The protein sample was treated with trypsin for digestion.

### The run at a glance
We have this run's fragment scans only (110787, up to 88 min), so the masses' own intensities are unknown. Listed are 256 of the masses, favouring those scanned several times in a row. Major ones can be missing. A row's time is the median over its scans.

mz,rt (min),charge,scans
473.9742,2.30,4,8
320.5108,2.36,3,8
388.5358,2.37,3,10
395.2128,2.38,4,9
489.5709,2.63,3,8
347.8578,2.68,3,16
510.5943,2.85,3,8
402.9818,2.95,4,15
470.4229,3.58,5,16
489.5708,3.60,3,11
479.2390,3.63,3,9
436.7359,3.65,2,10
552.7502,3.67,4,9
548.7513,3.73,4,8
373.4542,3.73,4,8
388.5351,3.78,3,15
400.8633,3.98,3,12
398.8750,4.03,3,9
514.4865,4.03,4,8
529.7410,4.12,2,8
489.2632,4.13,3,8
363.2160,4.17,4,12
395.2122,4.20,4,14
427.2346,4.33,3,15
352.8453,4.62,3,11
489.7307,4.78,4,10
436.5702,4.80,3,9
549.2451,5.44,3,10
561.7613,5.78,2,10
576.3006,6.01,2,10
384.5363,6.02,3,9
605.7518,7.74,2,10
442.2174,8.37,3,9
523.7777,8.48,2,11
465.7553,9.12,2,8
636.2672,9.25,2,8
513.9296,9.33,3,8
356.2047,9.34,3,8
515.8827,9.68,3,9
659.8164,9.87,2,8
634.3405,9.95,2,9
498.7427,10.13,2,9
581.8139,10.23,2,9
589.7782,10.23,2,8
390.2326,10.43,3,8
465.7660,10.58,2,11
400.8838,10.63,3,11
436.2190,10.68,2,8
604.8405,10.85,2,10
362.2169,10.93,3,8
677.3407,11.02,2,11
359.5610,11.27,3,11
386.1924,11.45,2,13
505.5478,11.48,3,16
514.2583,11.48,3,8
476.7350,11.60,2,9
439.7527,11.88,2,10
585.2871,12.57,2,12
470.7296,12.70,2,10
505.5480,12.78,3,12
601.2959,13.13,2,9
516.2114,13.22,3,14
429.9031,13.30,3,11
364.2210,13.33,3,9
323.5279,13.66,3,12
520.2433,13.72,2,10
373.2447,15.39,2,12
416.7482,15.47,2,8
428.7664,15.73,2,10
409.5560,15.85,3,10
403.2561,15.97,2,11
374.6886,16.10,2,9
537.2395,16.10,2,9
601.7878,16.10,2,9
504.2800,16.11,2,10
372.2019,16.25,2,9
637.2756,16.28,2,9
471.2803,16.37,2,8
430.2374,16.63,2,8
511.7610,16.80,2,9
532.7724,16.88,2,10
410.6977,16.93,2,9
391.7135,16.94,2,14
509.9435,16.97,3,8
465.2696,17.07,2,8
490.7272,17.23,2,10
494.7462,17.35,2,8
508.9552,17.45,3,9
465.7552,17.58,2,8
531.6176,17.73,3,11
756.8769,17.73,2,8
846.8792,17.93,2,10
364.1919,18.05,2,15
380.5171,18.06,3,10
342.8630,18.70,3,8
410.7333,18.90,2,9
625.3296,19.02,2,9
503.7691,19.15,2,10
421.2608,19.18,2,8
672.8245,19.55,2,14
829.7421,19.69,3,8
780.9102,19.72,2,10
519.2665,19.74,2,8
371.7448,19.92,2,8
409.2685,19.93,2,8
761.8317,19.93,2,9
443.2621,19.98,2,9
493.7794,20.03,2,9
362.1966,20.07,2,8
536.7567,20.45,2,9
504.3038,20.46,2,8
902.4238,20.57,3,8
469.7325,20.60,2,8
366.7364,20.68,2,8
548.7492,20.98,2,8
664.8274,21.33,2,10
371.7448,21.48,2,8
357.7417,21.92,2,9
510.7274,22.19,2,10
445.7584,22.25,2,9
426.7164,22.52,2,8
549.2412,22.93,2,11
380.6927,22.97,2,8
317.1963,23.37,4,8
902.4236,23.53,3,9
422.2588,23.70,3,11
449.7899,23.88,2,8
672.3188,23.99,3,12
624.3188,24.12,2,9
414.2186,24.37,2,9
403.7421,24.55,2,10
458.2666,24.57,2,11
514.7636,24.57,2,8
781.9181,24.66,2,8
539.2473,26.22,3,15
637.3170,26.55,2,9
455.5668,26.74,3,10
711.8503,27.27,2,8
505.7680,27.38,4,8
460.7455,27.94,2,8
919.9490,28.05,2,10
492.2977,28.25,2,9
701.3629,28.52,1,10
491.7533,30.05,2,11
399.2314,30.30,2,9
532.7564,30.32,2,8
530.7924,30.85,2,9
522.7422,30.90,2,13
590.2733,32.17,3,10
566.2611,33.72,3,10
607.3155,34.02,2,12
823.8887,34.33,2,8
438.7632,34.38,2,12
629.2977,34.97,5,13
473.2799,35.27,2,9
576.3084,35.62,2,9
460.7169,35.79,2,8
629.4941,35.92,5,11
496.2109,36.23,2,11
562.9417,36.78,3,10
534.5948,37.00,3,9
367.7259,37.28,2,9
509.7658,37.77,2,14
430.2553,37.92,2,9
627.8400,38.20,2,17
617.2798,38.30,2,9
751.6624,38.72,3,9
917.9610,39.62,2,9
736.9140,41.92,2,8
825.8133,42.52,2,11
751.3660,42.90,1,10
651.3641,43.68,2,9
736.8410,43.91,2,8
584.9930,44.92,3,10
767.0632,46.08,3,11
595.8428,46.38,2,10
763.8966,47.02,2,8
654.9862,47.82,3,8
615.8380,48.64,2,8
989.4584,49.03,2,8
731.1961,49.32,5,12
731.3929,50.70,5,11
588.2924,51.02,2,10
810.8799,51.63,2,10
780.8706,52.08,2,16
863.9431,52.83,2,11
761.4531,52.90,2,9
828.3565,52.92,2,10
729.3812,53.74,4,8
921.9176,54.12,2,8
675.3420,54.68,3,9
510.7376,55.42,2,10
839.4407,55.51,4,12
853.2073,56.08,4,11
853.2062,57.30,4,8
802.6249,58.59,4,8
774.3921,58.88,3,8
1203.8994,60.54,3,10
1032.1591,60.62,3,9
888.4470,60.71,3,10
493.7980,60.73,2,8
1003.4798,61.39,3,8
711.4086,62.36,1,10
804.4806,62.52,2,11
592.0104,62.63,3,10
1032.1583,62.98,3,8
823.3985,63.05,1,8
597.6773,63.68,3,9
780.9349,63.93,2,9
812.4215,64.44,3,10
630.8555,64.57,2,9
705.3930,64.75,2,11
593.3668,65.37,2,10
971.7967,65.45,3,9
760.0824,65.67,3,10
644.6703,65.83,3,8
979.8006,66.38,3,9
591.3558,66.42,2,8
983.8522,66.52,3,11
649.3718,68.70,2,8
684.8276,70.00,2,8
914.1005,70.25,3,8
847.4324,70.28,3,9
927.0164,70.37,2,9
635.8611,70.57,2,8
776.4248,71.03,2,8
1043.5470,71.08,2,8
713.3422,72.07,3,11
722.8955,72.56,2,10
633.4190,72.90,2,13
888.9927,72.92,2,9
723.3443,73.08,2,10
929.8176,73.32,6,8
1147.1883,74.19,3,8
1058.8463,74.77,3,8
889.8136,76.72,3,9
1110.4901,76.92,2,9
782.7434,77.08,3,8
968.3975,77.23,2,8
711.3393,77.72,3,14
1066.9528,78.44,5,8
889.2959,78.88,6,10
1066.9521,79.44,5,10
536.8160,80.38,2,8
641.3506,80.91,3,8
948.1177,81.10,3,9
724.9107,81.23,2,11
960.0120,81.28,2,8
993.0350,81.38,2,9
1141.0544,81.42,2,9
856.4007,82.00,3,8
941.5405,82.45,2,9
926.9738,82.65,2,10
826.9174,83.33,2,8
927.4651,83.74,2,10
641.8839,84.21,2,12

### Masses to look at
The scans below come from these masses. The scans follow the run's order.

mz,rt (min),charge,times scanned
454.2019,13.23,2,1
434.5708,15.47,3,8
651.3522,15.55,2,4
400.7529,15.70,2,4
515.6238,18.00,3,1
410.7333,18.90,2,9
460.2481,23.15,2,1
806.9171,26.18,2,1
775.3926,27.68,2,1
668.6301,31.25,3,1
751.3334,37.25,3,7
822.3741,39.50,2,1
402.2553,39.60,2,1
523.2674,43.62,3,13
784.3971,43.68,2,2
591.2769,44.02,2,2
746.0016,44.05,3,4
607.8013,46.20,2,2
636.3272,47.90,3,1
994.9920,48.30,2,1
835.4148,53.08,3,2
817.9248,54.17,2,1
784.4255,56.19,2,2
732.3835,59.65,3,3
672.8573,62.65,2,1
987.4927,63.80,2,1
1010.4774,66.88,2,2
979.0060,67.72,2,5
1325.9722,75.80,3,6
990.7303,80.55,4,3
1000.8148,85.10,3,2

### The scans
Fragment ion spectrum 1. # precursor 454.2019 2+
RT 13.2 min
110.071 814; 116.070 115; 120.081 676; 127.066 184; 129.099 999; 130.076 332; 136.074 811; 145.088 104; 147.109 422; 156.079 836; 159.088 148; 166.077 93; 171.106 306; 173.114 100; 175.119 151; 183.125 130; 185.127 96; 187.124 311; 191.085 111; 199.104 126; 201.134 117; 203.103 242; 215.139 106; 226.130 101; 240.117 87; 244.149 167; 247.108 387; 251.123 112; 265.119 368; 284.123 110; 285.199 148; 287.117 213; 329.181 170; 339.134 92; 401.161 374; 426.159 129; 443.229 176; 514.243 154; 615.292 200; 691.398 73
Putative peptide: EYTINMH
Confidence in the match: confident
Peak identities: y1 = 156.079; Imm-H = 110.071; Imm-Y = 136.074; y3 = 401.161; a2 = 265.119; y2 = 287.117; y5 = 615.292; int. TIN = 329.181; y4 = 514.243

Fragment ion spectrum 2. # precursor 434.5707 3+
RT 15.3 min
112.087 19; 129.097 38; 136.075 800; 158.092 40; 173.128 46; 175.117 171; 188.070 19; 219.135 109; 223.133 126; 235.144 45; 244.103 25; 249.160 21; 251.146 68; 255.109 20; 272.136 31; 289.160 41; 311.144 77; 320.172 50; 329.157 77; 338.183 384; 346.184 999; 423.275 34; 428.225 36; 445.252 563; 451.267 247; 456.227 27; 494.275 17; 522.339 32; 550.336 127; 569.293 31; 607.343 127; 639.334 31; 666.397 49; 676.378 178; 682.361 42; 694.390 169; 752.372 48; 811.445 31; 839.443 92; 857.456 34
Putative peptide: SIHIVGSYVGNR
Confidence in the match: confident
Peak identities: y3 = 346.184; Imm-Y = 136.075; y4 = 445.252; b3 = 338.183; b4 = 451.267; b7-H2O = 676.378; y1 = 175.117; b7 = 694.390; b5 = 550.336; b8-H2O = 839.443; y3-NH3 = 329.157; b3-H2O = 320.172; a7 = 666.397; y7 = 752.372; a2 = 173.128; y2 = 289.160; y1-NH3 = 158.092; y4-NH3 = 428.225; b8 = 857.456; a4 = 423.275; a5 = 522.339; y2-NH3 = 272.136; Imm-R-NH3 = 112.087

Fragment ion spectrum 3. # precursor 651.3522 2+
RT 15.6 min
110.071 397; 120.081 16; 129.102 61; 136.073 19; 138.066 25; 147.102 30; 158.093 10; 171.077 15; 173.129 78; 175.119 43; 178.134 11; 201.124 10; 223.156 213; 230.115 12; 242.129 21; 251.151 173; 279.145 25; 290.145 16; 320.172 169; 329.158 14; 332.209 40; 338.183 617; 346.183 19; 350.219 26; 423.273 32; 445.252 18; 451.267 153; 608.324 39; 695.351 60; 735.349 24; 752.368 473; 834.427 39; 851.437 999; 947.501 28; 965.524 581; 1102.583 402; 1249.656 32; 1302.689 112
The same neutral mass as scan 2, at another charge and at about the same time. The peaks in common include that scan's b3, b4, y1, y3, y4 and y7.
Putative peptide: SIHIVGSYVGNR
Confidence in the match: confident
Peak identities: y8 = 851.437; b3 = 338.183; y7 = 752.368; Imm-H = 110.071; int. IH-CO = 223.156; int. IH = 251.151; b3-H2O = 320.172; b4 = 451.267; a2 = 173.129; y6 = 695.351; y1 = 175.119; a4 = 423.273; y9-NH3 = 947.501; int. HIV = 350.219; y7-NH3 = 735.349; y3 = 346.183; y4 = 445.252; y3-NH3 = 329.158; y1-NH3 = 158.093; b2 = 201.124

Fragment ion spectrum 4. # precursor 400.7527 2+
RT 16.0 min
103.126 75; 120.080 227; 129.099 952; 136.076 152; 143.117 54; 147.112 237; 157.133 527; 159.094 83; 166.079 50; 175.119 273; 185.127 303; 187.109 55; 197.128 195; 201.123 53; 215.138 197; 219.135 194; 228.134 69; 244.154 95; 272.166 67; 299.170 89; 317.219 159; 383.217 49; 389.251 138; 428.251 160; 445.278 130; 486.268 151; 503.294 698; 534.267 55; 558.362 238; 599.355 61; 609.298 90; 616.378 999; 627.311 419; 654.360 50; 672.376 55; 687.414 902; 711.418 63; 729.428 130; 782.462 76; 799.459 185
Putative peptide: LAINTIR
Confidence in the match: probable
Peak identities: y5 = 616.378; y6 = 687.414; y4 = 503.294; a2 = 157.133; b2 = 185.127; y1 = 175.119; int. TI = 215.138; int. TI-H2O = 197.128; y4-NH3 = 486.268; y3 = 389.251; int. AIN = 299.170; int. IN = 228.134; y5-NH3 = 599.355

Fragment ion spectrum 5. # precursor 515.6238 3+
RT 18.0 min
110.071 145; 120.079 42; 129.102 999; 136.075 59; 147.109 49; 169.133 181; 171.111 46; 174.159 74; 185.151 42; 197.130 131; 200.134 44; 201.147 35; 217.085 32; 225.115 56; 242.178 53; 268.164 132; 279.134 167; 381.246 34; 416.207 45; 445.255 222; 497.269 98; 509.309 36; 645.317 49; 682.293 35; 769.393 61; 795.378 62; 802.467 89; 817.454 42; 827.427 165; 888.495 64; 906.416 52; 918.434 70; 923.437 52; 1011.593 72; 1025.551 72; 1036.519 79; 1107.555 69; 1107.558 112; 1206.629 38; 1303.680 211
Putative peptide: IKPVALQIEHHPY
Confidence in the match: confident
Peak identities: y11 = 1303.680; y2 = 279.134; Imm-H = 110.071; int. PVA = 268.164; y9 = 1107.558; y8 = 1036.519; y6 = 795.378; Imm-Y = 136.075; y7 = 923.437; y7-NH3 = 906.416; y10 = 1206.629; int. PVALQ = 509.309; y5 = 682.293

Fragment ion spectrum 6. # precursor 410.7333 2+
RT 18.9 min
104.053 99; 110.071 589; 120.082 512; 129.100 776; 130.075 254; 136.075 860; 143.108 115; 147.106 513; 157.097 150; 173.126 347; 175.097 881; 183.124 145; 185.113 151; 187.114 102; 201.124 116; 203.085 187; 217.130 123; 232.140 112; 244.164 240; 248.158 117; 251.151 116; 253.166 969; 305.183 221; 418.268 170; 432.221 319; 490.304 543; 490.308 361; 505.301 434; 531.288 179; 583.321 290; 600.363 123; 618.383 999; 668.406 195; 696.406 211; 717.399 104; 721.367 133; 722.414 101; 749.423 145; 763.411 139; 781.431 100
Putative peptide: no confident match

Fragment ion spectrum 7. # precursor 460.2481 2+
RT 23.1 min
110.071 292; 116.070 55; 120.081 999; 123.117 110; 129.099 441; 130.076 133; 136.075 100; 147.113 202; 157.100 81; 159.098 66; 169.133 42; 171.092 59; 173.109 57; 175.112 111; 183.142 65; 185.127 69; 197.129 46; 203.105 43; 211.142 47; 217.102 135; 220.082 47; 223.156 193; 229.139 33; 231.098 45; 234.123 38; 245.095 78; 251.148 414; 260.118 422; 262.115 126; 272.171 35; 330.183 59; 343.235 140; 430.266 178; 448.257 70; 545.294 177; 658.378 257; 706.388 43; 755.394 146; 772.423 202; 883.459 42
Putative peptide: FNIDSPVK
Confidence in the match: confident
Peak identities: Imm-F = 120.081; y6 = 658.378; y1 = 147.113; y7 = 772.423; y4 = 430.266; y5 = 545.294; y7-NH3 = 755.394; y3 = 343.235; b2-NH3 = 245.095; int. PV = 197.129; int. PV-CO = 169.133; a2 = 234.123

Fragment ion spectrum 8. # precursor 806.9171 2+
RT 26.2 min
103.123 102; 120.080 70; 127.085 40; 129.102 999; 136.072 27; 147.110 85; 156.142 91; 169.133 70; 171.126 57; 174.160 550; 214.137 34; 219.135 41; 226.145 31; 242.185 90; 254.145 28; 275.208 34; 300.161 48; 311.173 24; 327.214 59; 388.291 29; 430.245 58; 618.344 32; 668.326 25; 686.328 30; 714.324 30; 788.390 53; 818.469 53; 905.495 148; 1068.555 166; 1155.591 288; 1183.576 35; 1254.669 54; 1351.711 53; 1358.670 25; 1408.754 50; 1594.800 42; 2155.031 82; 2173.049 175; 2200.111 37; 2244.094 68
Putative peptide: FGGPVSYSSIDDIKK
Confidence in the match: confident
Peak identities: y1-H2O = 129.102; y10 = 1155.591; y9 = 1068.555; y8 = 905.495; y1 = 147.110; Imm-F = 120.080; y11 = 1254.669; y7 = 818.469; y12 = 1351.711; y13 = 1408.754; y2 = 275.208; y5 = 618.344; y3 = 388.291; int. GGPV = 311.173

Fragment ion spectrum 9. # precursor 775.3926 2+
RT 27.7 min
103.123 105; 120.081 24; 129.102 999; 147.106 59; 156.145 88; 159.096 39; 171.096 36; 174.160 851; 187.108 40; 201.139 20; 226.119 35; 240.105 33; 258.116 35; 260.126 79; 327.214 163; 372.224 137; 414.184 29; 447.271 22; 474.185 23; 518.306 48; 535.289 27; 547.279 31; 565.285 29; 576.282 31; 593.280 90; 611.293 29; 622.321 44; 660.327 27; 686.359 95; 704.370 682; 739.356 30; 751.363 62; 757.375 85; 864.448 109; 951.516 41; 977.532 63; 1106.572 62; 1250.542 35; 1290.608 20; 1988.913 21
Putative peptide: VSEQEILESYPQK
Confidence in the match: probable
Peak identities: y1-H2O = 129.102; y3 = 372.224; y7 = 864.448; y8 = 977.532; y9 = 1106.572; y6 = 751.363; y5 = 622.321; b2 = 187.108; y4 = 535.289

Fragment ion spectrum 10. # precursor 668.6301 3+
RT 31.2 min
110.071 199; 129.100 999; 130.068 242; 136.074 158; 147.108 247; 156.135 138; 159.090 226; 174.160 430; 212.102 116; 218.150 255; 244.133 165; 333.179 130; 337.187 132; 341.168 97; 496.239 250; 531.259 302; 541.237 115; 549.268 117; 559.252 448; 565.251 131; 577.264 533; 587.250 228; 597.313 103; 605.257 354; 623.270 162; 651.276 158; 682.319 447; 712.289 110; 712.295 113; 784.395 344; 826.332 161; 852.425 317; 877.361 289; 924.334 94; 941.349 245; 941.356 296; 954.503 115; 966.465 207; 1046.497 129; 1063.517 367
Putative peptide: PSHGWM[+15.9949]NDPNGLWYDAK
Confidence in the match: probable
Peak identities: y1-H2O = 129.100; y5 = 682.319; y9 = 1063.517; y7 = 852.425; b8 = 941.356; b8-CH4SO = 877.361; y2 = 218.150; y4 = 496.239; Imm-W = 159.090; y8 = 966.465; Imm-H = 110.071; b7 = 826.332; Imm-Y = 136.074; b5 = 565.251; y3 = 333.179; y9-NH3 = 1046.497; b6 = 712.289; b8-NH3 = 924.334

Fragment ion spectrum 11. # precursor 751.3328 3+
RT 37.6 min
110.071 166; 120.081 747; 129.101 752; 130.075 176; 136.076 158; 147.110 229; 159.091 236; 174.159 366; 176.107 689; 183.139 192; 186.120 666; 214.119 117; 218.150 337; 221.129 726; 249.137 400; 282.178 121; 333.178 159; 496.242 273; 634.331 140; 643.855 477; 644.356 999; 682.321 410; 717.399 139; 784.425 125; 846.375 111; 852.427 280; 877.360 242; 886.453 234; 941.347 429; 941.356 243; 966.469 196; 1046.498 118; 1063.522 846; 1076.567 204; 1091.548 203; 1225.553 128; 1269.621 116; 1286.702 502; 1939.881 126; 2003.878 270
Compared with scan 10, the neutral mass is about 248.11 Da heavier. Recurring here: scan 10's y2, y3, y4, y5, y7, y8 and y9.
Putative peptide: FTPSHGWM[+15.9949]NDPNGLWYDAK
Confidence in the match: likely
Alternative assignments: FTP[+15.9949]SHGWMNDPNGLWYDAK (unlikely)
The doubt is over which residue is modified.
Peak identities (best match): y9 = 1063.522; y1-H2O = 129.101; Imm-F = 120.081; a2 = 221.129; y5 = 682.321; y2 = 218.150; y7 = 852.427; y4 = 496.242; y17 = 2003.878; Imm-W = 159.091; y1 = 147.110; y8 = 966.469; Imm-H = 110.071; y3 = 333.178; Imm-Y = 136.076; y17-CH4SO = 1939.881; y9-NH3 = 1046.498

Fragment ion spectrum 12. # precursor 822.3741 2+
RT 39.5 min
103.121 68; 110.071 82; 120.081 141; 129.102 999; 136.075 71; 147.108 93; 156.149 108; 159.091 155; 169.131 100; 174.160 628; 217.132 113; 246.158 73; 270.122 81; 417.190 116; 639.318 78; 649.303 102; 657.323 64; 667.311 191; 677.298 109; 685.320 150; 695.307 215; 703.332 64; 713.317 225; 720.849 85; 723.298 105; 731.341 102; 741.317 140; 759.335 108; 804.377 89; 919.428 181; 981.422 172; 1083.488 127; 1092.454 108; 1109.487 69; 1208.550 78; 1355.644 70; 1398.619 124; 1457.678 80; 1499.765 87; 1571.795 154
Putative peptide: WTFVQGDDVETMSK as its M+1 isotope
Confidence in the match: possible
Peak identities: y1-H2O = 129.102; y9 = 981.422; Imm-W = 159.091; Imm-F = 120.081; b3-H2O = 417.190; y10-NH3 = 1092.454; b2-H2O = 270.122; y11 = 1208.550; y10 = 1109.487

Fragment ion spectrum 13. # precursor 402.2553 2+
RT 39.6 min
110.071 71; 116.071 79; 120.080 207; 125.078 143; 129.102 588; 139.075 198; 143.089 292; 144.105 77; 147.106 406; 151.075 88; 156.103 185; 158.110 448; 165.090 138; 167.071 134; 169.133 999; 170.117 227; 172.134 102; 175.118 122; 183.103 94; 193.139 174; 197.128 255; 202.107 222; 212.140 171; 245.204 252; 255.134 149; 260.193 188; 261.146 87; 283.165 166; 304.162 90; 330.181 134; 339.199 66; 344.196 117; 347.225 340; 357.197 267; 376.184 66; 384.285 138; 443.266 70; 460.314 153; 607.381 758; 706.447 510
Putative peptide: PVFLSLK
Confidence in the match: confident
Peak identities: a2 = 169.133; y5 = 607.381; y1-H2O = 129.102; y6 = 706.447; y3 = 347.225; b2 = 197.128; Imm-F = 120.080; y2 = 260.193; y4 = 460.314; b3 = 344.196

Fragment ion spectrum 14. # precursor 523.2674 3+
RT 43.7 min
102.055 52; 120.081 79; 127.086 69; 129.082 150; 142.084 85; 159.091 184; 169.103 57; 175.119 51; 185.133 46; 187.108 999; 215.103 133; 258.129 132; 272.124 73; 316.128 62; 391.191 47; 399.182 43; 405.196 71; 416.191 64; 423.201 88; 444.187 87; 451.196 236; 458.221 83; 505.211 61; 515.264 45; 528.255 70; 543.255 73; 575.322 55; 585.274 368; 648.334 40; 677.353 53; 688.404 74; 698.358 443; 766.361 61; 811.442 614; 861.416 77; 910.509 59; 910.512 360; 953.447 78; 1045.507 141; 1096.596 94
Putative peptide: DVGAEWVILGHSER
Confidence in the match: confident
Peak identities: a2 = 187.108; y7 = 811.442; y6 = 698.358; y5 = 585.274; Imm-W = 159.091; b2 = 215.103; y9 = 1096.596; int. GAEW = 444.187; b3 = 272.124; y4 = 528.255; int. EW = 316.128; y8 = 910.509; y12²⁺ = 677.353; Imm-E = 102.055; y1 = 175.119; y3 = 391.191

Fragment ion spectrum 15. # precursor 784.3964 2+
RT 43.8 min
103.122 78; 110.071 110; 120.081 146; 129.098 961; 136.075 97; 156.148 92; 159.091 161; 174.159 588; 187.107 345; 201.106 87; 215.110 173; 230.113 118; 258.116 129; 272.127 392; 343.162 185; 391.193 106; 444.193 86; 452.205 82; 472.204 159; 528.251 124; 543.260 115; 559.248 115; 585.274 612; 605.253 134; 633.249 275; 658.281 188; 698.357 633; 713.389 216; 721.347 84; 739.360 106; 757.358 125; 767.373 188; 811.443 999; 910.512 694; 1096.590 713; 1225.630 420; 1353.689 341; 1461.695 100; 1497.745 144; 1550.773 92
Same neutral mass as scan 14, at another charge and at about the same time. Recurring here: that scan's b3, y3, y4, y5, y6, y7, y8 and y9.
Putative peptide: DVGAEWVILGHSER
Confidence in the match: confident
Peak identities: y7 = 811.443; y9 = 1096.590; y8 = 910.512; y6 = 698.357; y5 = 585.274; y10 = 1225.630; b3 = 272.127; a2 = 187.107; y12 = 1353.689; b6 = 658.281; b4 = 343.162; Imm-W = 159.091; b5 = 472.204; b7 = 757.358; y4 = 528.251; Imm-H = 110.071; y3 = 391.193

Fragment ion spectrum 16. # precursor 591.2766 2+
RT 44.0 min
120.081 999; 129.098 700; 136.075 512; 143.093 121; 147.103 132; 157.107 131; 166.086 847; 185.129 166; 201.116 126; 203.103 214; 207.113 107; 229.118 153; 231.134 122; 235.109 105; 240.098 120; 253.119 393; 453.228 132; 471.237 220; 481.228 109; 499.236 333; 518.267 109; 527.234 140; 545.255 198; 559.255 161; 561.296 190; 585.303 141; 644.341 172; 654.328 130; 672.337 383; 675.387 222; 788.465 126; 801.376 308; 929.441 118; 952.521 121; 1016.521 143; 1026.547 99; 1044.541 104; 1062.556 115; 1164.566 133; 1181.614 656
Putative peptide: SPGPYGIEQSF
Confidence in the match: confident
Peak identities: Imm-F = 120.081; y1 = 166.086; Imm-Y = 136.075; y2 = 253.119; b7 = 672.337; b8 = 801.376; a7 = 644.341; b6 = 559.255; int. PGPYGI = 585.303; b7-H2O = 654.328; b9 = 929.441; y2-H2O = 235.109

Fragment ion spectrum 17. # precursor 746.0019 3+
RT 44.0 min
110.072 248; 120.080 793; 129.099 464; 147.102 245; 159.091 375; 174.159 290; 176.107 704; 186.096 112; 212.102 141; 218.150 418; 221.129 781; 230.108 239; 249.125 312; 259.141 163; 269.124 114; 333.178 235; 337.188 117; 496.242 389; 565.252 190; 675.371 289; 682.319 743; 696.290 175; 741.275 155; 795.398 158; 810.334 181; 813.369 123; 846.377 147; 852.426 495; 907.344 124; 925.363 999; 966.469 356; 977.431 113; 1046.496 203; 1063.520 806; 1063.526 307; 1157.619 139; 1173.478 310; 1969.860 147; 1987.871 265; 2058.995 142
Against scan 10, this peptide measures about 232.12 Da heavier. Recurring here: that scan's y2, y3, y4, y5, y7, y8 and y9. Moved by the same mass: scan 10's b8 to 1173.478 (b10 here).
Putative peptide: FTPSHGWMNDPNGLWYDAK
Confidence in the match: confident
Peak identities: y9 = 1063.520; Imm-F = 120.080; a2 = 221.129; y5 = 682.319; y7 = 852.426; y2 = 218.150; y4 = 496.242; Imm-W = 159.091; y8 = 966.469; b2 = 249.125; b10 = 1173.478; y17 = 1987.871; Imm-H = 110.072; y3 = 333.178; y9-NH3 = 1046.496; int. PSHGW = 565.252; int. PSHGWM = 696.290; y6 = 795.398; y17-H2O = 1969.860; int. PN = 212.102; b7 = 813.369; int. PNG = 269.124

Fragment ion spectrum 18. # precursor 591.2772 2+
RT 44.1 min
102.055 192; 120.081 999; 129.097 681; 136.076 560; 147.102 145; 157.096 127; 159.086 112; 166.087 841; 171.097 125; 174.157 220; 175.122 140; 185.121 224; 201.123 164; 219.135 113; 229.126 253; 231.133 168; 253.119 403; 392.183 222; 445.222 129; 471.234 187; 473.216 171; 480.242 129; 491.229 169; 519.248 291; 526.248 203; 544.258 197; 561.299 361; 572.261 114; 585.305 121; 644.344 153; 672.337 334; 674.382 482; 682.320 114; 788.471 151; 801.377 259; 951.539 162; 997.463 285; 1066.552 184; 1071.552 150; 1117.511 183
Same precursor as scan 16 and at about the same time. Shared peaks include scan 16's b7, b8, y1 and y2.
Putative peptide: SPGPYGIEQSF
Confidence in the match: confident
Peak identities: Imm-F = 120.081; y1 = 166.087; Imm-Y = 136.076; y2 = 253.119; b7 = 672.337; y9 = 997.463; b8 = 801.377; Imm-E = 102.055; a7 = 644.344; a2 = 157.096; int. PGPYGI = 585.305

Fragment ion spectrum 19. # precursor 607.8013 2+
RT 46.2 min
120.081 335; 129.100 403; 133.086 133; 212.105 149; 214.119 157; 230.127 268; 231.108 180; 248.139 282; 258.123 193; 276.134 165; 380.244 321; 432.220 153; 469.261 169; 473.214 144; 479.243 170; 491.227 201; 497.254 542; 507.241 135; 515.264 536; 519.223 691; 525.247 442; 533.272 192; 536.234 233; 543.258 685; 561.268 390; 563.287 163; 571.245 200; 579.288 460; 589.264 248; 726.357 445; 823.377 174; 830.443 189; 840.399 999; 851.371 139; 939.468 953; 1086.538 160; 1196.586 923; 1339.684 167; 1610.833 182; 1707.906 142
Putative peptide: QFVNFFQER
Confidence in the match: confident
Peak identities: y6 = 840.399; y7 = 939.468; y4 = 579.288; y5 = 726.357; Imm-F = 120.081; a2 = 248.139; b2-H2O = 258.123; y6-NH3 = 823.377; b2 = 276.134; y8 = 1086.538; y3 = 432.220

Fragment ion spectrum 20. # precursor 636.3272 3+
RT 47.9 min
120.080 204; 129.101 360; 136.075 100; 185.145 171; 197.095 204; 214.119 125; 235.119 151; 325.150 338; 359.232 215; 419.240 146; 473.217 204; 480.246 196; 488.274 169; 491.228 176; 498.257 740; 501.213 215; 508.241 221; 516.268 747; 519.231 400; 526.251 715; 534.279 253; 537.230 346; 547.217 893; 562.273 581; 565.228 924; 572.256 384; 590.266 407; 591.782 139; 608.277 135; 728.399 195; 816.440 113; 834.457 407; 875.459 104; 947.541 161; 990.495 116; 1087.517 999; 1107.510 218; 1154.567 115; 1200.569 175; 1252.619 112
Putative peptide: PHAIVPSNTDFAFSLYK
Confidence in the match: probable
Peak identities: y1-H2O = 129.101; b10-NH3²⁺ = 508.241; Imm-F = 120.080; y6 = 728.399; b2 = 235.119; b4 = 419.240; y8 = 990.495; b8 = 816.440; y7 = 875.459; Imm-Y = 136.075

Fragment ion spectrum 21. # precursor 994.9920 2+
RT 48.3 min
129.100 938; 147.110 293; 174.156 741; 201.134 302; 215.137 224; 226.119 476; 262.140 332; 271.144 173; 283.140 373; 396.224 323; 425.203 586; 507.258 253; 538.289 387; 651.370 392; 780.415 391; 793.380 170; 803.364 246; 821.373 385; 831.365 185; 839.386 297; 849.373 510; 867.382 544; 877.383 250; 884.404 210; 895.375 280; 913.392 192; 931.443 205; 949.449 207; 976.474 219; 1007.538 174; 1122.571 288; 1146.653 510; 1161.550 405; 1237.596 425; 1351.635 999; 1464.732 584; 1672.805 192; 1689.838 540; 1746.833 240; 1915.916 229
Putative peptide: ELGPQLNDDQVELLYDK
Confidence in the match: confident
Peak identities: y11 = 1351.635; y3 = 425.203; y12 = 1464.732; y14 = 1689.838; int. PQ = 226.119; y10 = 1237.596; y5 = 651.370; y6 = 780.415; y4 = 538.289; int. GPQ = 283.140; y2 = 262.140; int. LGPQ = 396.224; y9 = 1122.571; b5-H2O = 507.258; y15 = 1746.833; a2 = 215.137; y14-NH3 = 1672.805; y8 = 1007.538

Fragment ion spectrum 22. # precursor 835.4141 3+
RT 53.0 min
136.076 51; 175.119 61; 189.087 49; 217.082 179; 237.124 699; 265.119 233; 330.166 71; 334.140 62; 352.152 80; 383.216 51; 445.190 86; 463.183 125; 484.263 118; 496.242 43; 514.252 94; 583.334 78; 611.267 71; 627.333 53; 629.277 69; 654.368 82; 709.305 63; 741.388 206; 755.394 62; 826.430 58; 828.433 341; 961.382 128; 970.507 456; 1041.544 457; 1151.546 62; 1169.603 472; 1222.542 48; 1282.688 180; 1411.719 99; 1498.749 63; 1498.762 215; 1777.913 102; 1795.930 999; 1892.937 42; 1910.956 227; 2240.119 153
Putative peptide: TYSELDPSLSEIQAAASSAVTAHR
Confidence in the match: confident
Peak identities: y18 = 1795.930; a2 = 237.124; y12 = 1169.603; y11 = 1041.544; y10 = 970.507; y8 = 828.433; b2 = 265.119; y19 = 1910.956; y15 = 1498.762; y13 = 1282.688; int. SE = 217.082; y22 = 2240.119; b4-H2O = 463.183; y4 = 484.263; y18-H2O = 1777.913; y14 = 1411.719; int. PSLSE = 514.252; int. SELD = 445.190; y6 = 654.368; b3 = 352.152; y5 = 583.334; int. SEL = 330.166; b6 = 709.305; b3-H2O = 334.140; y1 = 175.119; int. PSLSEI = 627.333; Imm-Y = 136.076; y3 = 383.216; int. SE-CO = 189.087; b11 = 1222.542; y19-H2O = 1892.937

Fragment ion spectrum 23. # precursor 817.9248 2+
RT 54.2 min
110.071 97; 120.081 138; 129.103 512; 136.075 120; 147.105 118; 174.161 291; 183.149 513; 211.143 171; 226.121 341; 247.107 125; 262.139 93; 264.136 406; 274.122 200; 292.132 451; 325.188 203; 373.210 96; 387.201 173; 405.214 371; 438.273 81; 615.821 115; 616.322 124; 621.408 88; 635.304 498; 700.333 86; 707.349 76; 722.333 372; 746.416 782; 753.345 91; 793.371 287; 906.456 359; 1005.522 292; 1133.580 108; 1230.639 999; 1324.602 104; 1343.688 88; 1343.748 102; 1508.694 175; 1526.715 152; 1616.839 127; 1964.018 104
Putative peptide: QYLPQVLASPFEDK
Confidence in the match: confident
Peak identities: y11 = 1230.639; int. LP-CO = 183.149; y1-H2O = 129.103; y5 = 635.304; b2 = 292.132; a2 = 264.136; y6 = 722.333; b3 = 405.214; y8 = 906.456; int. PQ = 226.121; y9 = 1005.522; y7 = 793.371; int. PQV = 325.188; b2-H2O = 274.122; b3-H2O = 387.201; int. LP = 211.143; Imm-F = 120.081; y11²⁺ iso1 = 616.322; Imm-Y = 136.075; y11²⁺ = 615.821; y10 = 1133.580; y2 = 262.139; int. LPQV = 438.273

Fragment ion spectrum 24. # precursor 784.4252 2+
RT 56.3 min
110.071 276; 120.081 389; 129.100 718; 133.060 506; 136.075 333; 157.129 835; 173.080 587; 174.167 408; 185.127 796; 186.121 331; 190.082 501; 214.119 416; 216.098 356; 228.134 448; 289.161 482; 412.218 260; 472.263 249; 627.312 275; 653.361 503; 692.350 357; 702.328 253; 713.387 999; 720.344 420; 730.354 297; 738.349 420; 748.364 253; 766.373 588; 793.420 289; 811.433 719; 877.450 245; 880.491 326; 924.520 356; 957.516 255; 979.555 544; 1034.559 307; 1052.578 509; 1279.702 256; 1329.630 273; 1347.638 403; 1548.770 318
Putative peptide: ALSQPSNLLQLNVGN
Confidence in the match: confident
Peak identities: b2 = 185.127; b8 = 811.433; b10 = 1052.578; y1 = 133.060; int. PSNLLQ = 653.361; y2 = 190.082; b9 = 924.520; b10-H2O = 1034.559; b8-H2O = 793.420; y6-NH3 = 627.312; int. PSNL = 412.218; b12 = 1279.702

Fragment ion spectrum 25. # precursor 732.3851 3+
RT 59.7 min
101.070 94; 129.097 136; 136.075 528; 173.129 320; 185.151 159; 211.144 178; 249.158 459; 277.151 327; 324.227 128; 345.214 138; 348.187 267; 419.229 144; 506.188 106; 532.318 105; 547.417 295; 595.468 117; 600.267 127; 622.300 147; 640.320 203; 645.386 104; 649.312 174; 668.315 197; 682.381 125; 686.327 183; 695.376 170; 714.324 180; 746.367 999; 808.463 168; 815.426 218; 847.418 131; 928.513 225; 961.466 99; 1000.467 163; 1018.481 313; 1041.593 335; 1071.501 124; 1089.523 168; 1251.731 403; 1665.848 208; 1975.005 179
Putative peptide: YLAAYLLLNAAGNTPSSDNVK
Confidence in the match: confident
Peak identities: y7 = 746.367; Imm-Y = 136.075; a2 = 249.158; b2 = 277.151; y10 = 1018.481; b3 = 348.187; y6 = 649.312; b6 = 695.376; b7 = 808.463; y11 = 1089.523; y10-H2O = 1000.467; b4 = 419.229; y8 = 847.418; int. PSSDNV = 600.267; y11-H2O = 1071.501; y9 = 961.466

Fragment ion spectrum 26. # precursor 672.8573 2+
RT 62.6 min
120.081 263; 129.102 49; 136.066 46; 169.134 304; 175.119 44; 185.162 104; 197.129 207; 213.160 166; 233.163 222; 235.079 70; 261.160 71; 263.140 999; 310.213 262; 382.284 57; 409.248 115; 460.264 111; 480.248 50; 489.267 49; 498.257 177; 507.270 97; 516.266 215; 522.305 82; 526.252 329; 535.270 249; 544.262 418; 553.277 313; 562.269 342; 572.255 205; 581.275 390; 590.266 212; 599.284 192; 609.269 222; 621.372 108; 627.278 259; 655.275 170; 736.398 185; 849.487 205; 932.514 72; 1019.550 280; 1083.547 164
Putative peptide: FLSM[+15.9949]LDVIFSR as its M+1 isotope
Confidence in the match: probable
Peak identities: y9-CH4SO = 1019.550; Imm-F = 120.081; a2 = 233.163; y7 = 849.487; y6 = 736.398; y9 = 1083.547; y5 = 621.372; y4 = 522.305; b2 = 261.160; y1 = 175.119

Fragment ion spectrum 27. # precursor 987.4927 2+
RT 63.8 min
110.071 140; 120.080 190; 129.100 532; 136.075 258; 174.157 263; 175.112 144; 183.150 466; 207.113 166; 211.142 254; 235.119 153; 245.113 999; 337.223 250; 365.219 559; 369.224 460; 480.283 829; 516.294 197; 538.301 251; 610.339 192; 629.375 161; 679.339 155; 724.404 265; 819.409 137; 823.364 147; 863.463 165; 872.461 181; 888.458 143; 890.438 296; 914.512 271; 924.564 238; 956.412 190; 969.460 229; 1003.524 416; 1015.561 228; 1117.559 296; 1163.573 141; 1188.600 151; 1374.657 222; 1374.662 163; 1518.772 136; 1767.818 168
Putative peptide: NPHDIIEAINAGEIEIPE
Confidence in the match: probable
Peak identities: y2 = 245.113; b9 = 1003.524; b10 = 1117.559; b8 = 890.438; b13 = 1374.662; b11 = 1188.600; Imm-H = 110.071; b7 = 819.409

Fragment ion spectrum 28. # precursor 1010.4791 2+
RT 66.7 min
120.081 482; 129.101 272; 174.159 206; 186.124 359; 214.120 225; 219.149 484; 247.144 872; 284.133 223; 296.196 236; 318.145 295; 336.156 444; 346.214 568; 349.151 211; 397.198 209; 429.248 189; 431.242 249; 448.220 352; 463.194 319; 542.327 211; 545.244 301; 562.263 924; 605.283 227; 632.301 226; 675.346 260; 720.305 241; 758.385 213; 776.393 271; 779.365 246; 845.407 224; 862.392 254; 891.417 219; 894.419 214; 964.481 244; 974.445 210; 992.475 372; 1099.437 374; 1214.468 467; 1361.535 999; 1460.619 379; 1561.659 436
Putative peptide: FVVLTVFDTYDDDDEVK
Confidence in the match: confident
Peak identities: y11 = 1361.535; b2 = 247.144; b3 = 346.214; a2 = 219.149; Imm-F = 120.081; y10 = 1214.468; y13 = 1561.659; y12 = 1460.619; y9 = 1099.437; y1-H2O = 129.101; y6 = 720.305; y5 = 605.283; b5-H2O = 542.327

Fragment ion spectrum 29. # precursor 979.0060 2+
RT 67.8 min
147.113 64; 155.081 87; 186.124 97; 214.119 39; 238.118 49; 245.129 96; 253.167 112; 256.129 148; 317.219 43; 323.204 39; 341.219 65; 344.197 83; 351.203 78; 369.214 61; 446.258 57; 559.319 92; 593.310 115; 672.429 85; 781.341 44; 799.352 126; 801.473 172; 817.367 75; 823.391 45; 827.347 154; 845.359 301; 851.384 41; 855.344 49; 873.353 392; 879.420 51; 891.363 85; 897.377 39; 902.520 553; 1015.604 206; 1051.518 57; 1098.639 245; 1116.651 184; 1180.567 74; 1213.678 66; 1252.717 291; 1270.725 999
Putative peptide: no peptide assigned

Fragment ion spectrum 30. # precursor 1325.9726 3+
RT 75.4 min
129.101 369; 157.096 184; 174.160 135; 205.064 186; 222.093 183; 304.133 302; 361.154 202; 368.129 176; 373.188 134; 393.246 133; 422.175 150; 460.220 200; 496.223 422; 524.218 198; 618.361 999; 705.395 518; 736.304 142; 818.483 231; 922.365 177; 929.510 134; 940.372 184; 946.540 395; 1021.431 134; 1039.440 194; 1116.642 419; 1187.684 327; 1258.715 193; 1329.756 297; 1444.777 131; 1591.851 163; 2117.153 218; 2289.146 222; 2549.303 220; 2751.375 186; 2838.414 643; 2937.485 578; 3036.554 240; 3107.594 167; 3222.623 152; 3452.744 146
Putative peptide: GVM[+15.9949]GYTEDAVVSSDFLGDTHSSIFDAAAGIQLSPQFVK
Confidence in the match: confident
Peak identities: y5 = 618.361; y27 = 2838.414; y28 = 2937.485; y6 = 705.395; a5 = 496.223; y10 = 1116.642; y8 = 946.540; a2 = 129.101; y11 = 1187.684; b3 = 304.133; y13 = 1329.756; y29 = 3036.554; y7 = 818.483; y22 = 2289.146; y24 = 2549.303; b4 = 361.154; b5-CH4SO = 460.220; b5 = 524.218; b10 = 1039.440; y12 = 1258.715; int. M[+15.9949]G = 205.064; y26 = 2751.375; b2 = 157.096; b9 = 940.372; b9-H2O = 922.365; int. M[+15.9949]GY = 368.129; y30 = 3107.594; y15 = 1591.851; y31 = 3222.623; y33 = 3452.744; b7-H2O = 736.304; int. PQF = 373.188; y8-NH3 = 929.510; b10-H2O = 1021.431; y3 = 393.246; y14 = 1444.777

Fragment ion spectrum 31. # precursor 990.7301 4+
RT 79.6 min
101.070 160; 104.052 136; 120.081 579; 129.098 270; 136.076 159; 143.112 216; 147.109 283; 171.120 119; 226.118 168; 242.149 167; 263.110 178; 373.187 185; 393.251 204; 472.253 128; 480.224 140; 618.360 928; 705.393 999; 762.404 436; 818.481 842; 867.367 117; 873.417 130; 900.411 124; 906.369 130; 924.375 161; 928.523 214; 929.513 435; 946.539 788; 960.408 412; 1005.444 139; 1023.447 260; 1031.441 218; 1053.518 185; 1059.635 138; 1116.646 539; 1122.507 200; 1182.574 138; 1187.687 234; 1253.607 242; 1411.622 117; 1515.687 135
Compared with scan 30, the neutral mass is about 16.00 Da lighter. Shared peaks include scan 30's y3, y5, y6, y7, y8, y10 and y11. Moved by the same mass: that scan's b9 to 924.375, b10 to 1023.447.
Putative peptide: GVMGYTEDAVVSSDFLGDTHSSIFDAAAGIQLSPQFVK
Confidence in the match: probable
Peak identities: y6 = 705.393; y5 = 618.360; y7 = 818.481; y8 = 946.539; Imm-F = 120.081; y10 = 1116.646; y8-NH3 = 929.513; b10 = 1023.447; y11 = 1187.687; y8-H2O = 928.523; y3 = 393.251; b11 = 1122.507; int. PQF = 373.187; int. PQ = 226.118; int. IQ = 242.149; b9 = 924.375; Imm-Q = 101.070; Imm-Y = 136.076; b10-H2O = 1005.444; y9 = 1059.635; Imm-M = 104.052; b9-H2O = 906.369; b14 = 1411.622

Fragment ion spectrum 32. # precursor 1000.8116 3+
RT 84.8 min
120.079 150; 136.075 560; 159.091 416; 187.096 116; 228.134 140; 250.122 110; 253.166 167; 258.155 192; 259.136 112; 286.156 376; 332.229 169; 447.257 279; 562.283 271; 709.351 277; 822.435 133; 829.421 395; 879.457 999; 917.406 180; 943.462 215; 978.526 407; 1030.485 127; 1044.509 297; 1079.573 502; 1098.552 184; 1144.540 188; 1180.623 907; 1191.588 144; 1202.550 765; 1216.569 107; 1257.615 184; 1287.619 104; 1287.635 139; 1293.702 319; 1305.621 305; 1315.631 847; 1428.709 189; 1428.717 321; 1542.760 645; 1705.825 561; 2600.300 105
Putative peptide: IIDGYQVETPDYWLNFTNPWEIER as its M+2 isotope
Confidence in the match: likely
Alternative assignments: IIDGYQ[+0.9840]VETPDYWLNFTNPWEIER as its M+1 isotope (unlikely)
The extra dalton could be deamidation or an isotope peak.
Peak identities (best match): Imm-Y = 136.075; Imm-W = 159.091; y6 = 829.421; y10 = 1305.621; y8 = 1044.509; b5 = 562.283; y7 = 943.462; b10-H2O = 1098.552; Imm-F = 120.079; y9 = 1191.588; y10-H2O = 1287.619

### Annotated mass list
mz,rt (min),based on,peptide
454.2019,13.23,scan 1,EYTINMH
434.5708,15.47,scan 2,SIHIVGSYVGNR
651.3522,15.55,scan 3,SIHIVGSYVGNR
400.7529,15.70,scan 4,LAINTIR
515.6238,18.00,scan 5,IKPVALQIEHHPY
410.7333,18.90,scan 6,no label
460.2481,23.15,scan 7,FNIDSPVK
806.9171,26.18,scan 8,FGGPVSYSSIDDIKK
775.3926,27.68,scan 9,VSEQEILESYPQK
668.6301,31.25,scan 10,PSHGWM[+15.9949]NDPNGLWYDAK
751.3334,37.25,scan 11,FTPSHGWM[+15.9949]NDPNGLWYDAK (site uncertain)
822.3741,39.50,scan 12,WTFVQGDDVETMSK as its M+1 isotope (uncertain)
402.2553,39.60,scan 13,PVFLSLK
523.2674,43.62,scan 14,DVGAEWVILGHSER
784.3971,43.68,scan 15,DVGAEWVILGHSER
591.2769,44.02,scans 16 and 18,SPGPYGIEQSF
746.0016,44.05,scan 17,FTPSHGWMNDPNGLWYDAK
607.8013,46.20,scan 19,QFVNFFQER
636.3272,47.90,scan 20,PHAIVPSNTDFAFSLYK
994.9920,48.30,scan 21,ELGPQLNDDQVELLYDK
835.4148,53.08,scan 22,TYSELDPSLSEIQAAASSAVTAHR
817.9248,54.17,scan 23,QYLPQVLASPFEDK
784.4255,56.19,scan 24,ALSQPSNLLQLNVGN
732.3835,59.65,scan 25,YLAAYLLLNAAGNTPSSDNVK
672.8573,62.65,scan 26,FLSM[+15.9949]LDVIFSR as its M+1 isotope
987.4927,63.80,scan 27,NPHDIIEAINAGEIEIPE
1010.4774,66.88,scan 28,FVVLTVFDTYDDDDEVK
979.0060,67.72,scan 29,no label
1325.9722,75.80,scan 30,GVM[+15.9949]GYTEDAVVSSDFLGDTHSSIFDAAAGIQLSPQFVK
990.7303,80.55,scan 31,GVMGYTEDAVVSSDFLGDTHSSIFDAAAGIQLSPQFVK
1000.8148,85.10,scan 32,IIDGYQVETPDYWLNFTNPWEIER as its M+2 isotope (uncertain)